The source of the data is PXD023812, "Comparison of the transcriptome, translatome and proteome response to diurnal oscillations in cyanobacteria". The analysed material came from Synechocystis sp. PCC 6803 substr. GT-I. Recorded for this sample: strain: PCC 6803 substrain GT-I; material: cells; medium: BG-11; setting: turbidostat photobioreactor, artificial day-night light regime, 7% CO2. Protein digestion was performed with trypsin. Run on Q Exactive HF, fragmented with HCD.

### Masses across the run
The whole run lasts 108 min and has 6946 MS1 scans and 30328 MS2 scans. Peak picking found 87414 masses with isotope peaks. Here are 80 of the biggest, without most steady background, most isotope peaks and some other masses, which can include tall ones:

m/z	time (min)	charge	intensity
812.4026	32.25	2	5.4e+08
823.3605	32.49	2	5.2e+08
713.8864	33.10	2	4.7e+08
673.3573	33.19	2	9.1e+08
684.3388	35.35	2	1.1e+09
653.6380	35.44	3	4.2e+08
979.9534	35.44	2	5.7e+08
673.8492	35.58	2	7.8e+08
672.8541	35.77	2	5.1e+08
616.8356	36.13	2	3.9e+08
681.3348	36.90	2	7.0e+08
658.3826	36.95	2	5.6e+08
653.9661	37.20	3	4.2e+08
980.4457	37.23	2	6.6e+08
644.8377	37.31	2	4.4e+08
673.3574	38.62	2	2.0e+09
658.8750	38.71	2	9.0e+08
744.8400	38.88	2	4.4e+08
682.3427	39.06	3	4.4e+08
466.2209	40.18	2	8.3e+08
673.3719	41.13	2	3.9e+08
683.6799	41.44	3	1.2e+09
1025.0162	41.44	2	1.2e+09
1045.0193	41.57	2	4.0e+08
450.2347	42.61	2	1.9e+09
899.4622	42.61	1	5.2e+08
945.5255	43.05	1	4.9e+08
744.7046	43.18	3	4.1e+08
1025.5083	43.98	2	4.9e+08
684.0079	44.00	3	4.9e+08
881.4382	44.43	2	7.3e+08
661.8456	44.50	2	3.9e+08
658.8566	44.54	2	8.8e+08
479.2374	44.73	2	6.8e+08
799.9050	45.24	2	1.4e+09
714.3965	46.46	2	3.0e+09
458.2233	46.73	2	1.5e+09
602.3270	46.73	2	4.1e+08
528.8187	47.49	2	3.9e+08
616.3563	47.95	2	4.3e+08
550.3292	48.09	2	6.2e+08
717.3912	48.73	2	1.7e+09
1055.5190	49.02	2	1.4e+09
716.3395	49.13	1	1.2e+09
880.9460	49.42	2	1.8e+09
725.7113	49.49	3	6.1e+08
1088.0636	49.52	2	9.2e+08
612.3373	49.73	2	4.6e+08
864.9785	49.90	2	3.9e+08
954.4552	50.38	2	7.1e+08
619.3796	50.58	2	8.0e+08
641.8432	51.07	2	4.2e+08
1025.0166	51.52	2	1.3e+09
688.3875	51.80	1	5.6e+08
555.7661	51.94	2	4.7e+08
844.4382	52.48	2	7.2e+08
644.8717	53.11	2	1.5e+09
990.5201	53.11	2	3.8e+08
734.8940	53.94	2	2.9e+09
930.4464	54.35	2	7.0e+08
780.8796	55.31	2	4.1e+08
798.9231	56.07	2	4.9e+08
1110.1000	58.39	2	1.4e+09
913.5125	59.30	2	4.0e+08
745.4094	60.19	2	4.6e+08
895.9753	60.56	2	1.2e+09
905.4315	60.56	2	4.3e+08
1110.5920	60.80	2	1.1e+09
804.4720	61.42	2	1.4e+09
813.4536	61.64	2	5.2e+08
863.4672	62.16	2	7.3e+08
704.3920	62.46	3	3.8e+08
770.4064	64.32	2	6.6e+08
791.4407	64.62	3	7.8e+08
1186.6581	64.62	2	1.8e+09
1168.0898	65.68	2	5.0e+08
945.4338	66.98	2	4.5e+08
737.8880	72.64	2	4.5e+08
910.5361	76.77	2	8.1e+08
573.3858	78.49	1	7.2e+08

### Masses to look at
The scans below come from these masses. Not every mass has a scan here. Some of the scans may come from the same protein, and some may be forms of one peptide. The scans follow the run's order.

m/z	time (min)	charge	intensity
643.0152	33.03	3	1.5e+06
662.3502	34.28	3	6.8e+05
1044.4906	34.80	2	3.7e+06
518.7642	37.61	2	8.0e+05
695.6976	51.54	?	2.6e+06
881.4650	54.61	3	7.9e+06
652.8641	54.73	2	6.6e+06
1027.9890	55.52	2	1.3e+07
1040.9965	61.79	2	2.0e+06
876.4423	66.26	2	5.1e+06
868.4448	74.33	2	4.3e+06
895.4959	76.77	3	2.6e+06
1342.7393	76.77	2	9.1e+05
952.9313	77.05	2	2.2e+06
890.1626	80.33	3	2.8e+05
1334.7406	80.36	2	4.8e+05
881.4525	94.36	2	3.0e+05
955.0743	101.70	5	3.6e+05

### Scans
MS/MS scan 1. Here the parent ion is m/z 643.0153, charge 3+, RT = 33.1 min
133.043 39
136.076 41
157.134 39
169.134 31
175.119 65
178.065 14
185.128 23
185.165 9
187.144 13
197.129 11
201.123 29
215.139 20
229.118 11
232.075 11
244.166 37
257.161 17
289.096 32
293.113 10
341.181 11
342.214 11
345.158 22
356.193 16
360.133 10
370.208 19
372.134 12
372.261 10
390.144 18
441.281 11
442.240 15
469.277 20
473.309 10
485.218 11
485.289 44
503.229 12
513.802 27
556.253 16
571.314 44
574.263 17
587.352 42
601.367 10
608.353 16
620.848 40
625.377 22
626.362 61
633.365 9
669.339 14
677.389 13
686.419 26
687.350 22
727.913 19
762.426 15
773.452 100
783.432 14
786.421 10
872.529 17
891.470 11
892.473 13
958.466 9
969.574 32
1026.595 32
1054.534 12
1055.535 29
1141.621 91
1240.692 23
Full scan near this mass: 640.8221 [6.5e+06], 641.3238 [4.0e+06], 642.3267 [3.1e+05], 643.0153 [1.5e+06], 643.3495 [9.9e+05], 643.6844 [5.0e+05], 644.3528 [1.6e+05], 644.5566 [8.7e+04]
Identified fragments: 244.166 y2, 372.261 y3, 473.309 y4, 587.352 y5, 686.419 y6, 773.452 y7, 969.574 y9, 485.289 y9^2, 1026.595 y10, 513.802 y10^2, 1141.621 y11, 571.314 y11^2, 1240.692 y12, 620.848 y12^2, 677.389 y13^2, 727.913 y14^2, 185.128 b2, 345.158 b3, 574.263 b5, 687.350 b6, 786.421 b7, 958.466 b9, 783.432 y15-NH3^2, 556.253 b5-H2O, 669.339 b6-H2O, 157.134 a2, 169.134 internal PV-CO, 187.144 internal TL-CO, 197.129 internal PV, 215.139 internal TL, 232.075 internal AC[Carbamidomethyl], 289.096 internal C[Carbamidomethyl]Q, 341.181 internal GPVS, 360.133 internal AC[Carbamidomethyl]Q, 372.134 internal C[Carbamidomethyl]QT-H2O, 390.144 internal C[Carbamidomethyl]QT, 503.229 internal C[Carbamidomethyl]QTL, 133.043 immonium C(cam)
Likeliest peptide: LAC[Carbamidomethyl]QTLVN[Deamidated]GPVSVNTKPK (firm)
From: Hydrogenase component (ssl3044, P74283)

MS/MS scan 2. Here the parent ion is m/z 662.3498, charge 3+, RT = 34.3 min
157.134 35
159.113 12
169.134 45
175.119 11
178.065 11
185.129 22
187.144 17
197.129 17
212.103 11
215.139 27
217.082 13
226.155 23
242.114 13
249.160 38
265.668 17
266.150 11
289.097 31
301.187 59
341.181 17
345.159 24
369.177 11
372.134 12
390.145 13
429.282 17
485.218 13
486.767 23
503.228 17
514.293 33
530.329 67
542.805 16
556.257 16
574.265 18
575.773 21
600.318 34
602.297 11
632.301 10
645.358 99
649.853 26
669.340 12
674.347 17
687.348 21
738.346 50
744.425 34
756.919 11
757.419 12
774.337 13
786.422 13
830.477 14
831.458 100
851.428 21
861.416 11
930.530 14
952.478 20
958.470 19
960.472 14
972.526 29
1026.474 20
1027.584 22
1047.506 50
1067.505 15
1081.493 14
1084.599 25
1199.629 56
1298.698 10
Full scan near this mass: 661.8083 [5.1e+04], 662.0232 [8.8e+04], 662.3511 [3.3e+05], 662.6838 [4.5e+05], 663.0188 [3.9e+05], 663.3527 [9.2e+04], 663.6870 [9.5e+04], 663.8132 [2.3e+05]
Compared with scan 1, this peptide measures about 58.00 Da heavier. Shared peaks include scan 1's b2, b3, b5, b6, b7 and b9. Moved by the same mass, divided by the ion's charge: that scan's y5 to 645.358 (y6 here), y6 to 744.425 (y7 here), y7 to 831.458 (y8 here), y9 to 1027.584 (y10 here), y9^2 to 514.293 (y10^2 here).
Identified fragments: 301.187 y3, 429.282 y4, 530.329 y5, 265.668 y5^2, 645.358 y6, 744.425 y7, 831.458 y8, 930.530 y9, 1027.584 y10, 514.293 y10^2, 1084.599 y11, 542.805 y11^2, 1199.629 y12, 600.318 y12^2, 1298.698 y13, 649.853 y13^2, 756.919 y15^2, 185.129 b2, 345.159 b3, 574.265 b5, 687.348 b6, 786.422 b7, 958.470 b9, 556.257 b5-H2O, 669.340 b6-H2O, 157.134 a2, 169.134 internal PV-CO, 187.144 internal TL-CO, 197.129 internal PV, 215.139 internal TL, 217.082 internal N[Deamidated]T, 226.155 internal KP, 289.097 internal C[Carbamidomethyl]Q, 341.181 internal GPVS, 369.177 internal VN[Deamidated]GP, 372.134 internal C[Carbamidomethyl]QT-H2O, 390.145 internal C[Carbamidomethyl]QT, 503.228 internal C[Carbamidomethyl]QTL, 757.419 y15^2 isotope
Likeliest peptide: LAC[Carbamidomethyl]QTLVN[Deamidated]GPVSVN[Deamidated]TKPKG (firm)
From: Hydrogenase component (ssl3044, P74283)

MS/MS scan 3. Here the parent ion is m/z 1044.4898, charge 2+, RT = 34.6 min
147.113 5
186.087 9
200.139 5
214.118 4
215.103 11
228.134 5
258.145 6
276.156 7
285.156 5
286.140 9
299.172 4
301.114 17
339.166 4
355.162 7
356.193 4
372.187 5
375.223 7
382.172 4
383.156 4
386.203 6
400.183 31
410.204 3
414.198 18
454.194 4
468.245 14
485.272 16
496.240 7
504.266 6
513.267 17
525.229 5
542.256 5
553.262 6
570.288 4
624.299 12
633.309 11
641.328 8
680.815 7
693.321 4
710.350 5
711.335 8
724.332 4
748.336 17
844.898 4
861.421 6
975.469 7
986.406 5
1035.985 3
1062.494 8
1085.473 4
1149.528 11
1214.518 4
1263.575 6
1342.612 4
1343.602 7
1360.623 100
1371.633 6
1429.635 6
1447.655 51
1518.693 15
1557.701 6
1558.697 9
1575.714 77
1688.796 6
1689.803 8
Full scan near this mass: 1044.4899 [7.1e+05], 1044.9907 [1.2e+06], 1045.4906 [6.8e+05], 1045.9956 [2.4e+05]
Identified fragments: 147.113 y1, 276.156 y2, 375.223 y3, 504.266 y4, 633.309 y5, 748.336 y6, 861.421 y7, 975.469 y8, 1062.494 y9, 1149.528 y10, 1263.575 y11, 1360.623 y12, 680.815 y12^2, 1447.655 y13, 724.332 y13^2, 1518.693 y14, 1575.714 y15, 1688.796 y16, 844.898 y16^2, 215.103 b2, 286.140 b3, 400.183 b4, 513.267 b5, 570.288 b6, 641.328 b7, 1342.612 y12-H2O, 1343.602 y12-NH3, 1429.635 y13-H2O, 1557.701 y15-H2O, 1558.697 y15-NH3, 382.172 b4-H2O, 383.156 b4-NH3, 496.240 b5-NH3, 553.262 b6-NH3, 624.299 b7-NH3, 710.350 b8-H2O, 711.335 b8-NH3, 258.145 a3, 372.187 a4, 485.272 a5, 1035.985 precursor-NH3^2, 186.087 internal AN, 200.139 internal NI-CO, 228.134 internal NI, 285.156 internal NIG, 299.172 internal ANI, 301.114 internal N[Deamidated]AN, 356.193 internal ANIG, 414.198 internal N[Deamidated]ANI, 1689.803 y16 isotope
Likeliest peptide: VN[Deamidated]ANIGASPNSSNIDEEVEK (good)
From: Phosphomethylpyrimidine synthase (thiC, Q55894)

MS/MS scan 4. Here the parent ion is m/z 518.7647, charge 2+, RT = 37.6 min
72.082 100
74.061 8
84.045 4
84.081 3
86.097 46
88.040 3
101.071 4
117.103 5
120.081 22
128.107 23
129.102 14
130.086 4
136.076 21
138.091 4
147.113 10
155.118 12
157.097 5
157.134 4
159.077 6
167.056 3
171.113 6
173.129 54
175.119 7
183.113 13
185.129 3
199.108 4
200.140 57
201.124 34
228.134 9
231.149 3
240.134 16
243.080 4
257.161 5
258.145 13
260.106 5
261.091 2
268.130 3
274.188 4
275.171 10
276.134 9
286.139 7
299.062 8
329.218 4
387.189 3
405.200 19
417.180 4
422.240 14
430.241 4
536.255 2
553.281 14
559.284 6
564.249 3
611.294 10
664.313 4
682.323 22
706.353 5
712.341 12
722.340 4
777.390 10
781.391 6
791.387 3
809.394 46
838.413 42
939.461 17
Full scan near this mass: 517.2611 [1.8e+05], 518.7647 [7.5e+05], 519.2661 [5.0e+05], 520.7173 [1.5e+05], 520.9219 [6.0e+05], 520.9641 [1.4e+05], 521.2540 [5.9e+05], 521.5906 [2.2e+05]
Identified fragments: 175.119 y1, 611.294 y4, 712.341 y5, 809.394 y6, 405.200 y6^2, 228.134 b2, 791.387 y6-H2O, 200.140 a2, 268.130 internal PTS-H2O, 286.139 internal PTS, 74.061 immonium T, 86.097 immonium L/I, 136.076 immonium Y
Likeliest peptide: NLPTSYWR (firm)
From: Sll0443 protein (sll0443, P74685)

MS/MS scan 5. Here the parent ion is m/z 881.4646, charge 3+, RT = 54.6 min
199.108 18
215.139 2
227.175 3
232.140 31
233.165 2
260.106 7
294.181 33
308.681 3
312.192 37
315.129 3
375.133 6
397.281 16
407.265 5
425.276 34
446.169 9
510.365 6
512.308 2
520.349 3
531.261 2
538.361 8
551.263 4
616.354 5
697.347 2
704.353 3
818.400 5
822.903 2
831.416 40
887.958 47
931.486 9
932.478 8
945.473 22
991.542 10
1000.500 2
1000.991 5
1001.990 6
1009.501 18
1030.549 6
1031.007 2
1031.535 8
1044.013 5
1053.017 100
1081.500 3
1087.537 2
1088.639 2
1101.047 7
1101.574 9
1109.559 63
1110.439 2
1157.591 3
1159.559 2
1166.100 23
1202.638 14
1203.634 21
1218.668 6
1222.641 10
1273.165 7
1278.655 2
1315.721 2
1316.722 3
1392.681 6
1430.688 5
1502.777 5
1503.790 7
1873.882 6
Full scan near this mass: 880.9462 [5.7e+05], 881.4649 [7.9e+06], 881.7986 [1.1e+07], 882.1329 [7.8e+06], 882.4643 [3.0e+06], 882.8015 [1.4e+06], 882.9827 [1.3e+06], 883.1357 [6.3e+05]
Identified fragments: 232.140 y2, 616.354 y5, 308.681 y5^2, 831.416 y15^2, 887.958 y16^2, 945.473 y17^2, 1009.501 y18^2, 1053.017 y19^2, 1109.559 y20^2, 1166.100 y21^2, 1222.641 y22^2, 1273.165 y23^2, 199.108 b2, 312.192 b3, 425.276 b4, 538.361 b5, 822.903 y15-NH3^2, 1000.500 y18-H2O^2, 1000.991 y18-NH3^2, 1044.013 y19-H2O^2, 1101.047 y20-NH3^2, 1157.591 y21-NH3^2, 294.181 b3-H2O, 407.265 b4-H2O, 520.349 b5-H2O, 397.281 a4, 510.365 a5, 215.139 internal TL, 227.175 internal LL
Likeliest peptide: PTLLLSQDLPSLNYTTPGDRLDGR (firm)
From: Metalloprotease slr1322 (slr1322, P74002)

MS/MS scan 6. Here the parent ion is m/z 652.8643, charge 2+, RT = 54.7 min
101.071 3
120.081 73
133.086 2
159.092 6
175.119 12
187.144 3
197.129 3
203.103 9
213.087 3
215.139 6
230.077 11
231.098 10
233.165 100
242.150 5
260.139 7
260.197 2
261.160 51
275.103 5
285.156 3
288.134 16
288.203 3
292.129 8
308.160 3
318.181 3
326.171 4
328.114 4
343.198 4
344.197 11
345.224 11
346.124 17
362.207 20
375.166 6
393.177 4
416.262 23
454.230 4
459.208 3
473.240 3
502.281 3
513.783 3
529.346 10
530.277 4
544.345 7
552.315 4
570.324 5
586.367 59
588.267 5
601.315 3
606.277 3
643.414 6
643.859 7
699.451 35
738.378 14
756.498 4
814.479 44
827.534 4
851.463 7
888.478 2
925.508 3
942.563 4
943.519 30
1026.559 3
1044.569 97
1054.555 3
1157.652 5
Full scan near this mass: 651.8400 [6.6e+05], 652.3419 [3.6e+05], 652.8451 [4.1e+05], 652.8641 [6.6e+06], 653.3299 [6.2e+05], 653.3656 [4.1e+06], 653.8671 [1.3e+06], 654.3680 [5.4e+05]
Identified fragments: 175.119 y1, 288.203 y2, 345.224 y3, 416.262 y4, 529.346 y5, 586.367 y6, 699.451 y7, 814.479 y8, 943.519 y9, 1044.569 y10, 1157.652 y11, 261.160 b2, 362.207 b3, 606.277 b5, 925.508 y9-H2O, 1026.559 y10-H2O, 513.783 y10-H2O^2, 570.324 y11-H2O^2, 344.197 b3-H2O, 473.240 b4-H2O, 588.267 b5-H2O, 233.165 a2, 643.859 precursor-H2O^2, 187.144 internal LT-CO, 197.129 internal LT-H2O, 203.103 internal TE-CO, 213.087 internal TE-H2O, 215.139 internal LT, 231.098 internal TE, 242.150 internal GIA, 328.114 internal TED-H2O, 346.124 internal TED, 459.208 internal LTED, 120.081 immonium F
Likeliest peptide: FLTEDLGIAGLR (firm)
From: dTDP-6-deoxy-L-mannose-dehydrogenase (rfbC, P72887)
Probable co-eluting peptide: DNMDALVGQVLK, 2+, precursor 651.84. Ions: 230.077 b2, 260.197 y2, 544.345 y5, 643.414 y6, 756.498 y7, 827.534 y8, 942.563 y9

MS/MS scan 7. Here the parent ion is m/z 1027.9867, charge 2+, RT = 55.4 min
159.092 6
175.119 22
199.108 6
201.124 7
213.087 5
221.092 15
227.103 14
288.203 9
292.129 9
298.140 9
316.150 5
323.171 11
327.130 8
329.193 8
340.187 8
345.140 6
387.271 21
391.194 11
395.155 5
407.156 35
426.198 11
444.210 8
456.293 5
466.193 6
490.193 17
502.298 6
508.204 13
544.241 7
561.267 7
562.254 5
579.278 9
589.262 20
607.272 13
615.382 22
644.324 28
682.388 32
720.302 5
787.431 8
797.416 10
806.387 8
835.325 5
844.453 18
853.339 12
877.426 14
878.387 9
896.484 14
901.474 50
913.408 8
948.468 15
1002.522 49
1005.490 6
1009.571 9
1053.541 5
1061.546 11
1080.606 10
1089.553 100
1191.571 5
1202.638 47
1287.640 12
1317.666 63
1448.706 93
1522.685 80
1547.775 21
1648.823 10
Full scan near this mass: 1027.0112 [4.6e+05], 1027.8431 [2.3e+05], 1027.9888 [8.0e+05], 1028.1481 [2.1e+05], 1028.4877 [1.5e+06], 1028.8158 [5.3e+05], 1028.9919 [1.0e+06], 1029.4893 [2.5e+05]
Identified fragments: 175.119 y1, 288.203 y2, 387.271 y3, 502.298 y4, 615.382 y5, 787.431 y7, 844.453 y8, 901.474 y9, 1002.522 y10, 1089.553 y11, 1202.638 y12, 1317.666 y13, 1448.706 y14, 1547.775 y15, 1648.823 y16, 221.092 b2, 292.129 b3, 407.156 b4, 508.204 b5, 607.272 b6, 853.339 b8, 490.193 b5-H2O, 589.262 b6-H2O, 720.302 b7-H2O, 835.325 b8-H2O, 579.278 a6, 201.124 internal TV, 298.140 internal DTV-H2O, 316.150 internal DTV, 345.140 internal GADT
Likeliest peptide: YGADTVMDLSTGGGDLDVIR (firm)
From: Phosphomethylpyrimidine synthase (thiC, Q55894)

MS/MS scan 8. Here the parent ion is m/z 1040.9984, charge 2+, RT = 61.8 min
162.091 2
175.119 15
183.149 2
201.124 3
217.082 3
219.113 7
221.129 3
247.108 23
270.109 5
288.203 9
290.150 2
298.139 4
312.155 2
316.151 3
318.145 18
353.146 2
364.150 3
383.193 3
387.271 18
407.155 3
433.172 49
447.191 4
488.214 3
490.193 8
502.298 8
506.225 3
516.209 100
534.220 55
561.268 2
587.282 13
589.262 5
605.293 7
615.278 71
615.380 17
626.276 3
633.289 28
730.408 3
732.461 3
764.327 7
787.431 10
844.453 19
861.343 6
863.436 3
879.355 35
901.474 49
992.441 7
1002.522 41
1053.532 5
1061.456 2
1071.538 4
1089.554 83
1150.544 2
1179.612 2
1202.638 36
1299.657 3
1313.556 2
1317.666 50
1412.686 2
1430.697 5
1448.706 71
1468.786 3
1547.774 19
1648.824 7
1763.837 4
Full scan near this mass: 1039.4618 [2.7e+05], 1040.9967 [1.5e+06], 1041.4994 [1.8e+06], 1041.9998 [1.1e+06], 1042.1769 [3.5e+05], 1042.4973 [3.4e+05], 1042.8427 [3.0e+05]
Against scan 7, this peptide measures about 26.02 Da heavier. The peaks in common include scan 7's y9, y10, y11, y12, y13, y14, y15 and y16. Shifted by that mass: scan 7's b2 to 247.108, b3 to 318.145, b4 to 433.172, b5 to 534.220, b6 to 633.289.
Identified fragments: 175.119 y1, 288.203 y2, 387.271 y3, 502.298 y4, 615.380 y5, 730.408 y6, 787.431 y7, 844.453 y8, 901.474 y9, 1002.522 y10, 1089.554 y11, 1202.638 y12, 1317.666 y13, 1448.706 y14, 1547.774 y15, 1648.824 y16, 1763.837 y17, 247.108 b2, 318.145 b3, 433.172 b4, 534.220 b5, 633.289 b6, 764.327 b7, 879.355 b8, 992.441 b9, 1071.538 y11-H2O, 1299.657 y13-H2O, 1430.697 y14-H2O, 516.209 b5-H2O, 615.278 b6-H2O, 861.343 b8-H2O, 1061.456 b10-H2O, 162.091 a1, 219.113 a2, 290.150 a3, 506.225 a5, 605.293 a6, 201.124 internal TV, 217.082 internal DT, 298.139 internal DTV-H2O, 316.151 internal DTV, 447.191 internal DTVM
Likeliest peptide: [Delta:H(2)C(2)]-YGADTVMDLSTGGGDLDVIR (good)
From: Phosphomethylpyrimidine synthase (thiC, Q55894)

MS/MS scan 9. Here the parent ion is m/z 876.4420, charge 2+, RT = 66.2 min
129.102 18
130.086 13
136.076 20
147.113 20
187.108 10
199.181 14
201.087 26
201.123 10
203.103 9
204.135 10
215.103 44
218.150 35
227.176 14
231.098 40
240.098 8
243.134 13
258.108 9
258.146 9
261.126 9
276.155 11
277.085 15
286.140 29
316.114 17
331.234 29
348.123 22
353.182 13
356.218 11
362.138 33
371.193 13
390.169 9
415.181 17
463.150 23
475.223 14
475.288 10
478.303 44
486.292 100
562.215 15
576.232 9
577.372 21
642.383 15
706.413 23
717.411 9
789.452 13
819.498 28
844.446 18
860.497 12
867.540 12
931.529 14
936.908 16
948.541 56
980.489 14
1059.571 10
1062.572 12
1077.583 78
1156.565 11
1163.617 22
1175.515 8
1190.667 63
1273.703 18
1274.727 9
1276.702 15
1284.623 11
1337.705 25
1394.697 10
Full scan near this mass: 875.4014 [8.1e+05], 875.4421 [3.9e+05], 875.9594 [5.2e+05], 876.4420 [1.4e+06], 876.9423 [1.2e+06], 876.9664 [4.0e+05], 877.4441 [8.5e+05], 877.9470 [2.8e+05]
Identified fragments: 147.113 y1, 218.150 y2, 331.234 y3, 478.303 y4, 577.372 y5, 706.413 y6, 819.498 y7, 948.541 y8, 1077.583 y9, 1190.667 y10, 1337.705 y11, 215.103 b2, 286.140 b3, 415.181 b4, 562.215 b5, 1175.515 b10, 129.102 y1-H2O, 130.086 y1-NH3, 201.123 y2-NH3, 1059.571 y9-H2O, 1273.703 y11-CH4SO, 187.108 a2, 258.146 a3, 844.446 precursor-CH4SO^2, 201.087 internal AE, 243.134 internal LE, 261.126 internal M[Oxidation]L, 277.085 internal EM[Oxidation], 316.114 internal DAE, 348.123 internal AEM[Oxidation], 390.169 internal EM[Oxidation]L, 463.150 internal DAEM[Oxidation]
Likeliest peptide: VDAEM[Oxidation]LEELEVFLAK (firm)
From: Phosphomethylpyrimidine synthase (thiC, Q55894)

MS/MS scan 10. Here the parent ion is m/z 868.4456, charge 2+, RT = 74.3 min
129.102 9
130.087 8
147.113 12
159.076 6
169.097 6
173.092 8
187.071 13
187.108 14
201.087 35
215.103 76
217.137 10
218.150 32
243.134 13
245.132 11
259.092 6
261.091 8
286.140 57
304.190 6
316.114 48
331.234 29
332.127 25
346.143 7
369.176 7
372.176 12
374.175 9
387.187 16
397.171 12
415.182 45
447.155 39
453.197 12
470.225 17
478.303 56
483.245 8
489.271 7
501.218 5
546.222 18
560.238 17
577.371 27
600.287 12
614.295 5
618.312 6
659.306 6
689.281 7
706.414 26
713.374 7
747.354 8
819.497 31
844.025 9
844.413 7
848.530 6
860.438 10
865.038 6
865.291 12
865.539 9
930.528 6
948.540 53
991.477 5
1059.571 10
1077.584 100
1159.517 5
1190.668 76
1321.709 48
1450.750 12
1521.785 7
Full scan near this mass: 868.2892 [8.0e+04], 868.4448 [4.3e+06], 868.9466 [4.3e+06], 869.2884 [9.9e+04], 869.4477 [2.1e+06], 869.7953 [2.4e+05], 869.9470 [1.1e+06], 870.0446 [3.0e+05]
Compared with scan 9, this peptide measures about 15.99 Da lighter. Recurring here: that scan's y3, y4, y5, y6, y7, y8, y9 and y10. Shifted by that mass: scan 9's b5 to 546.222, b10 to 1159.517, y11 to 1321.709.
Identified fragments: 147.113 y1, 218.150 y2, 331.234 y3, 478.303 y4, 577.371 y5, 706.414 y6, 819.497 y7, 948.540 y8, 1077.584 y9, 1190.668 y10, 1321.709 y11, 1450.750 y12, 1521.785 y13, 215.103 b2, 286.140 b3, 415.182 b4, 546.222 b5, 659.306 b6, 1159.517 b10, 129.102 y1-H2O, 130.087 y1-NH3, 930.528 y8-H2O, 1059.571 y9-H2O, 397.171 b4-H2O, 187.108 a2, 387.187 a4, 159.076 internal DA-CO, 173.092 internal AE-CO, 187.071 internal DA, 201.087 internal AE, 217.137 internal ML-CO, 243.134 internal LE, 245.132 internal ML, 259.092 internal EE, 261.091 internal EM, 316.114 internal DAE, 332.127 internal AEM, 372.176 internal LEE, 374.175 internal EML, 447.155 internal DAEM, 489.271 internal LEVF, 501.218 internal EELE
Likeliest peptide: VDAEMLEELEVFLAK (firm)
From: Phosphomethylpyrimidine synthase (thiC, Q55894)

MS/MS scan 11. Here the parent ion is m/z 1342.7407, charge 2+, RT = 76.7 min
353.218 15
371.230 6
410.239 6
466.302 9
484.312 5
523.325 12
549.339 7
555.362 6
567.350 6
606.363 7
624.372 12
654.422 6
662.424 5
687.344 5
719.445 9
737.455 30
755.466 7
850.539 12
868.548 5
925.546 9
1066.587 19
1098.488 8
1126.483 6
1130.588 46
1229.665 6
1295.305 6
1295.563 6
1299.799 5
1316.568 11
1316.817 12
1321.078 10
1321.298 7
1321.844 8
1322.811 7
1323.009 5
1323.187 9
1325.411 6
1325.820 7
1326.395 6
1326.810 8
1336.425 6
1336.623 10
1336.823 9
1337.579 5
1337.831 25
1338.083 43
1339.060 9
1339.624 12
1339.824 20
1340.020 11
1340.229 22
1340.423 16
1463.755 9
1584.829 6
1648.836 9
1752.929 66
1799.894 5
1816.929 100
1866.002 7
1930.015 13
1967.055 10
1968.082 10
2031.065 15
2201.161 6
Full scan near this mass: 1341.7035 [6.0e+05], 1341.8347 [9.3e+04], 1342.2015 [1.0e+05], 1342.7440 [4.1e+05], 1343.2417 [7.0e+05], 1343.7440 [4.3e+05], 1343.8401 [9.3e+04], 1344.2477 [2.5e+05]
Identified fragments: 1130.588 y9, 1229.665 y10, 1463.755 y12, 1648.836 y14, 1816.929 y16, 1930.015 y17, 2031.065 y18, 2201.161 y20, 371.230 b4, 484.312 b5, 654.422 b7, 755.466 b8, 868.548 b9, 1066.587 y9-CH4SO, 1584.829 y14-CH4SO, 1752.929 y16-CH4SO, 1799.894 y16-NH3, 1866.002 y17-CH4SO, 1967.055 y18-CH4SO, 353.218 b4-H2O, 466.302 b5-H2O, 523.325 b6-H2O, 737.455 b8-H2O, 850.539 b9-H2O
Likeliest peptide: GLSILGLTLPAGQSFVPELNLEM[Oxidation]LR (good)
From: Metalloprotease slr1322 (slr1322, P74002)

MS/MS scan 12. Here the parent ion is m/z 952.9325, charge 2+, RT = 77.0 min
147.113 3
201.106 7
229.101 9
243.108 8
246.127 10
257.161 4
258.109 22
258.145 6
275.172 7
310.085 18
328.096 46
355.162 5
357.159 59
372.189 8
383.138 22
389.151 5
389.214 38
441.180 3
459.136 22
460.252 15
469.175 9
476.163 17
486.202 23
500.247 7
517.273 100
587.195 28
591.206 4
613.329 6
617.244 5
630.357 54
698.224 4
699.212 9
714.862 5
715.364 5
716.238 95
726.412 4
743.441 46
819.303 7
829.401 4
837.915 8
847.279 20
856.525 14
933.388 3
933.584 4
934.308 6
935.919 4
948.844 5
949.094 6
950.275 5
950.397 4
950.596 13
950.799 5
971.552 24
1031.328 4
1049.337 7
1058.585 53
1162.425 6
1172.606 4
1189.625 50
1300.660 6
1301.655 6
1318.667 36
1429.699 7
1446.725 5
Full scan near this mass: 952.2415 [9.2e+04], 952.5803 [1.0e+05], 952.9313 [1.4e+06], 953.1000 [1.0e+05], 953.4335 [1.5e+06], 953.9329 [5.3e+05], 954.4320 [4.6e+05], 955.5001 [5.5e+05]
Identified fragments: 147.113 y1, 275.172 y2, 389.214 y3, 460.252 y4, 517.273 y5, 630.357 y6, 743.441 y7, 856.525 y8, 971.552 y9, 1058.585 y10, 1189.625 y11, 1318.667 y12, 1446.725 y13, 837.915 y15^2, 328.096 b3, 459.136 b4, 587.195 b5, 716.238 b6, 847.279 b7, 934.308 b8, 1049.337 b9, 1162.425 b10, 257.161 y2-H2O, 258.145 y2-NH3, 372.189 y3-NH3, 500.247 y5-NH3, 613.329 y6-NH3, 726.412 y7-NH3, 1172.606 y11-NH3, 1300.660 y12-H2O, 1429.699 y13-NH3, 714.862 y13-H2O^2, 829.401 y15-NH3^2, 310.085 b3-H2O, 698.224 b6-H2O, 699.212 b6-NH3, 1031.328 b9-H2O, 201.106 internal PM-CO, 229.101 internal PM, 243.108 internal NQ, 258.109 internal QE, 357.159 internal PMQ, 389.151 internal MQE, 486.202 internal PMQE, 617.244 internal PMQEM, 715.364 y13-H2O^2 isotope, 1301.655 y12-H2O isotope
Likeliest peptide: C[Pyro-carbamidomethyl]SPMQEMSDILLGANQK (fair)
From: Metalloprotease slr1322 (slr1322, P74002), if the peptide is right

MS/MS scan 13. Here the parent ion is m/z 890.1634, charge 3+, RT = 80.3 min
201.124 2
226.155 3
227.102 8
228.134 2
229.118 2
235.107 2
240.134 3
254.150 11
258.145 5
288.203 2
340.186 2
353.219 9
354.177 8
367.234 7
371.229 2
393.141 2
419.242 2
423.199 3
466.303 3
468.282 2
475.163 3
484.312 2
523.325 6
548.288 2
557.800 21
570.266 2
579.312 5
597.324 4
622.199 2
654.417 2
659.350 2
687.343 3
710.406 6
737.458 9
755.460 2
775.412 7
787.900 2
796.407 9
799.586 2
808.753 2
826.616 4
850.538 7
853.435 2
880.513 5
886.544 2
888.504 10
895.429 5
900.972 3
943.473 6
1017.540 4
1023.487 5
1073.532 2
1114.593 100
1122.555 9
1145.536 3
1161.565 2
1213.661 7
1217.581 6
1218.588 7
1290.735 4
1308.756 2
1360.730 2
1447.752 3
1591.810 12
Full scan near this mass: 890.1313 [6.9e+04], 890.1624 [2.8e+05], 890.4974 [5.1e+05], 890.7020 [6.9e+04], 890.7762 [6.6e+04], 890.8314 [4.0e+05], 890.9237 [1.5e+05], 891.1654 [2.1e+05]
Relative to scan 11, this peptide measures about 16.00 Da lighter. Shared peaks include that scan's b4, b5, b7 and b8. Moved by the same mass: scan 11's y9 to 1114.593, y10 to 1213.661, y12 to 1447.752.
Identified fragments: 288.203 y2, 419.242 y3, 548.288 y4, 775.412 y6, 888.504 y7, 1017.540 y8, 1114.593 y9, 557.800 y9^2, 1213.661 y10, 1360.730 y11, 1447.752 y12, 900.972 y16^2, 258.145 b3, 371.229 b4, 484.312 b5, 654.417 b7, 755.460 b8, 1308.756 b14, 240.134 b3-H2O, 353.219 b4-H2O, 466.303 b5-H2O, 523.325 b6-H2O, 737.458 b8-H2O, 850.538 b9-H2O, 1290.735 b14-H2O, 201.124 internal LS, 227.102 internal PE, 228.134 internal LN, 235.107 internal SF, 340.186 internal PEL, 354.177 internal PAGQ
Likeliest peptide: GLSILGLTLPAGQSFVPELNLEMLR (firm)
From: Metalloprotease slr1322 (slr1322, P74002)

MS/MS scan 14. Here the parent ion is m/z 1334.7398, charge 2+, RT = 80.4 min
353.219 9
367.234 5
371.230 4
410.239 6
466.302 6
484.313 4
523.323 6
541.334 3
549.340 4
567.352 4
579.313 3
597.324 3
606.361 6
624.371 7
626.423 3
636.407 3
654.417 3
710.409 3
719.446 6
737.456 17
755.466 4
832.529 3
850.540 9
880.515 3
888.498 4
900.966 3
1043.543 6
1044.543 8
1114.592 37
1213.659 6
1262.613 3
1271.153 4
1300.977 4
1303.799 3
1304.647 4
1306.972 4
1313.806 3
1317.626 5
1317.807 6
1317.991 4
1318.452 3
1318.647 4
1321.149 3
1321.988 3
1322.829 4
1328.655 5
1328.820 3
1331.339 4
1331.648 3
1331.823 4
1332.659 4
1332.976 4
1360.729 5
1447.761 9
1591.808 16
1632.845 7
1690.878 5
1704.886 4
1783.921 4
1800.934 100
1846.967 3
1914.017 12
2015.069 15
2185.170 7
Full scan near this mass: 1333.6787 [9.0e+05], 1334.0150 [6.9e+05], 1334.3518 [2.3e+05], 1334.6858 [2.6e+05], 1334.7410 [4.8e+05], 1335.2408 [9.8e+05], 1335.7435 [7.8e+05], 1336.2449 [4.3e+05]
Same neutral mass as scan 13, in a different charge state and at about the same time. The peaks in common include that scan's b7, b8, y7, y9, y10, y11, y12 and y16^2.
Identified fragments: 888.498 y7, 1114.592 y9, 1213.659 y10, 1360.729 y11, 1447.761 y12, 1632.845 y14, 1800.934 y16, 900.966 y16^2, 1914.017 y17, 2015.069 y18, 2185.170 y20, 371.230 b4, 484.313 b5, 541.334 b6, 654.417 b7, 755.466 b8, 1783.921 y16-NH3, 353.219 b4-H2O, 466.302 b5-H2O, 523.323 b6-H2O, 636.407 b7-H2O, 737.456 b8-H2O, 850.540 b9-H2O, 626.423 a7
Likeliest peptide: GLSILGLTLPAGQSFVPELNLEMLR (firm)
From: Metalloprotease slr1322 (slr1322, P74002)

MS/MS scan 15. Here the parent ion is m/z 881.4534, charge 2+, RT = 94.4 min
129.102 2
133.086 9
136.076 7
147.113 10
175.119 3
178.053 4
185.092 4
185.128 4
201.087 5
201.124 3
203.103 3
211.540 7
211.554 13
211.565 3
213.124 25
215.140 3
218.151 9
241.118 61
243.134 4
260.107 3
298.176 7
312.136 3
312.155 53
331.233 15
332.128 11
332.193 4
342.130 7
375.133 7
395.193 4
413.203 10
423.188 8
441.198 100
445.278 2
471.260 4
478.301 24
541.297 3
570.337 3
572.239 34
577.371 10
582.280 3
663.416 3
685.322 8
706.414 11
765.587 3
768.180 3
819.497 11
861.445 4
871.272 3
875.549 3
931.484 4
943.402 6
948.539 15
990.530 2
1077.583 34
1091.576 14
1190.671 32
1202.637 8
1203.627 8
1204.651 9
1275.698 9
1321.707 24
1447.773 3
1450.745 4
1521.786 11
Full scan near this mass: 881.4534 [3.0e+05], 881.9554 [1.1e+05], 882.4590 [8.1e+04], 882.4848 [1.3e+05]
Against scan 10, this peptide measures about 26.02 Da heavier. The peaks in common include scan 10's y6, y7, y8, y9, y10, y11, y12 and y13. Shifted by that mass: scan 10's b2 to 241.118, b3 to 312.155, b4 to 441.198, b5 to 572.239, b6 to 685.322.
Identified fragments: 147.113 y1, 218.151 y2, 331.233 y3, 478.301 y4, 577.371 y5, 706.414 y6, 819.497 y7, 948.539 y8, 1077.583 y9, 1190.671 y10, 1321.707 y11, 1450.745 y12, 1521.786 y13, 241.118 b2, 312.155 b3, 441.198 b4, 572.239 b5, 685.322 b6, 943.402 b8, 129.102 y1-H2O, 201.124 y2-NH3, 423.188 b4-H2O, 213.124 a2, 413.203 a4, 185.128 internal LA, 201.087 internal AE, 215.140 internal LE-CO, 243.134 internal LE, 332.128 internal AEM
Likeliest peptide: [Delta:H(2)C(2)]-VDAEMLEELEVFLAK (good)
From: Phosphomethylpyrimidine synthase (thiC, Q55894)

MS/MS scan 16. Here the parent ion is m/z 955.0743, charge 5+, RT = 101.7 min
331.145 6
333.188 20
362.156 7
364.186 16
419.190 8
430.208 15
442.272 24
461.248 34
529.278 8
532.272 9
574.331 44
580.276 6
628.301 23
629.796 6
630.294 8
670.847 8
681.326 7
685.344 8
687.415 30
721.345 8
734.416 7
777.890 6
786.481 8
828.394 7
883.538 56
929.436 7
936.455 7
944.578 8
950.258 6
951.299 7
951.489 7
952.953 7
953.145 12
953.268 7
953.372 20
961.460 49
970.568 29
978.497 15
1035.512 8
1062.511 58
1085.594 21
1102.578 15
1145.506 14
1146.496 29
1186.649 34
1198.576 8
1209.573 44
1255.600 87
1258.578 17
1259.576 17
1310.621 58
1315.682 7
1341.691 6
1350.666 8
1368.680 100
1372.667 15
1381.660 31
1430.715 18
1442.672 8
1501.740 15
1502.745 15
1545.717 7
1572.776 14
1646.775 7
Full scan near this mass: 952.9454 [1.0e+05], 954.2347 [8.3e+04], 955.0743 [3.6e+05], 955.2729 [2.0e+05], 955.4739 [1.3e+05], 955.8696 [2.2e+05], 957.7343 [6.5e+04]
Identified fragments: none made
Likeliest peptide: unknown

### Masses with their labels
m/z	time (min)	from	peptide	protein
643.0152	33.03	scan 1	LAC[Carbamidomethyl]QTLVN[Deamidated]GPVSVNTKPK	Hydrogenase component (P74283)
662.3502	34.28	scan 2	LAC[Carbamidomethyl]QTLVN[Deamidated]GPVSVN[Deamidated]TKPKG	Hydrogenase component (P74283)
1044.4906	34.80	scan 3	VN[Deamidated]ANIGASPNSSNIDEEVEK	thiC
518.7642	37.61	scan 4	NLPTSYWR	Sll0443 protein (P74685)
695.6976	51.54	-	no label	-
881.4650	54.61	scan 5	PTLLLSQDLPSLNYTTPGDRLDGR	slr1322
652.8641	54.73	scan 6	FLTEDLGIAGLR	rfbC
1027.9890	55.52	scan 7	YGADTVMDLSTGGGDLDVIR	thiC
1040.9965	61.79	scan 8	[Delta:H(2)C(2)]-YGADTVMDLSTGGGDLDVIR	thiC
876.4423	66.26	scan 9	VDAEM[Oxidation]LEELEVFLAK	thiC
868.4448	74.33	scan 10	VDAEMLEELEVFLAK	thiC
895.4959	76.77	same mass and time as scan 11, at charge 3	GLSILGLTLPAGQSFVPELNLEM[Oxidation]LR	slr1322
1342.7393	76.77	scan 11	GLSILGLTLPAGQSFVPELNLEM[Oxidation]LR	slr1322
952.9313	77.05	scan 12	C[Pyro-carbamidomethyl]SPMQEMSDILLGANQK (uncertain)	slr1322, if the peptide is right
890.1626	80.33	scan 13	GLSILGLTLPAGQSFVPELNLEMLR	slr1322
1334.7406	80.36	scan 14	GLSILGLTLPAGQSFVPELNLEMLR	slr1322
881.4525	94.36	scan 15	[Delta:H(2)C(2)]-VDAEMLEELEVFLAK	thiC
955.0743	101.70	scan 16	no label	-

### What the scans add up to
- Scans 1 and 2: 2 peptides of Hydrogenase component (ssl3044, P74283). These scans cover residues 81-99 of its 99 residues.
- Scans 3, 7, 8, 9, 10 and 15: 3 peptides of Phosphomethylpyrimidine synthase (thiC, Q55894). These scans cover residues 77-96, 103-122 and 437-451 of its 459 residues.
- Scans 5, 11, 13 and 14: 2 peptides of Metalloprotease slr1322 (slr1322, P74002). These scans cover residues 3-26 and 106-130 of its 489 residues. Scan 12 may belong here too.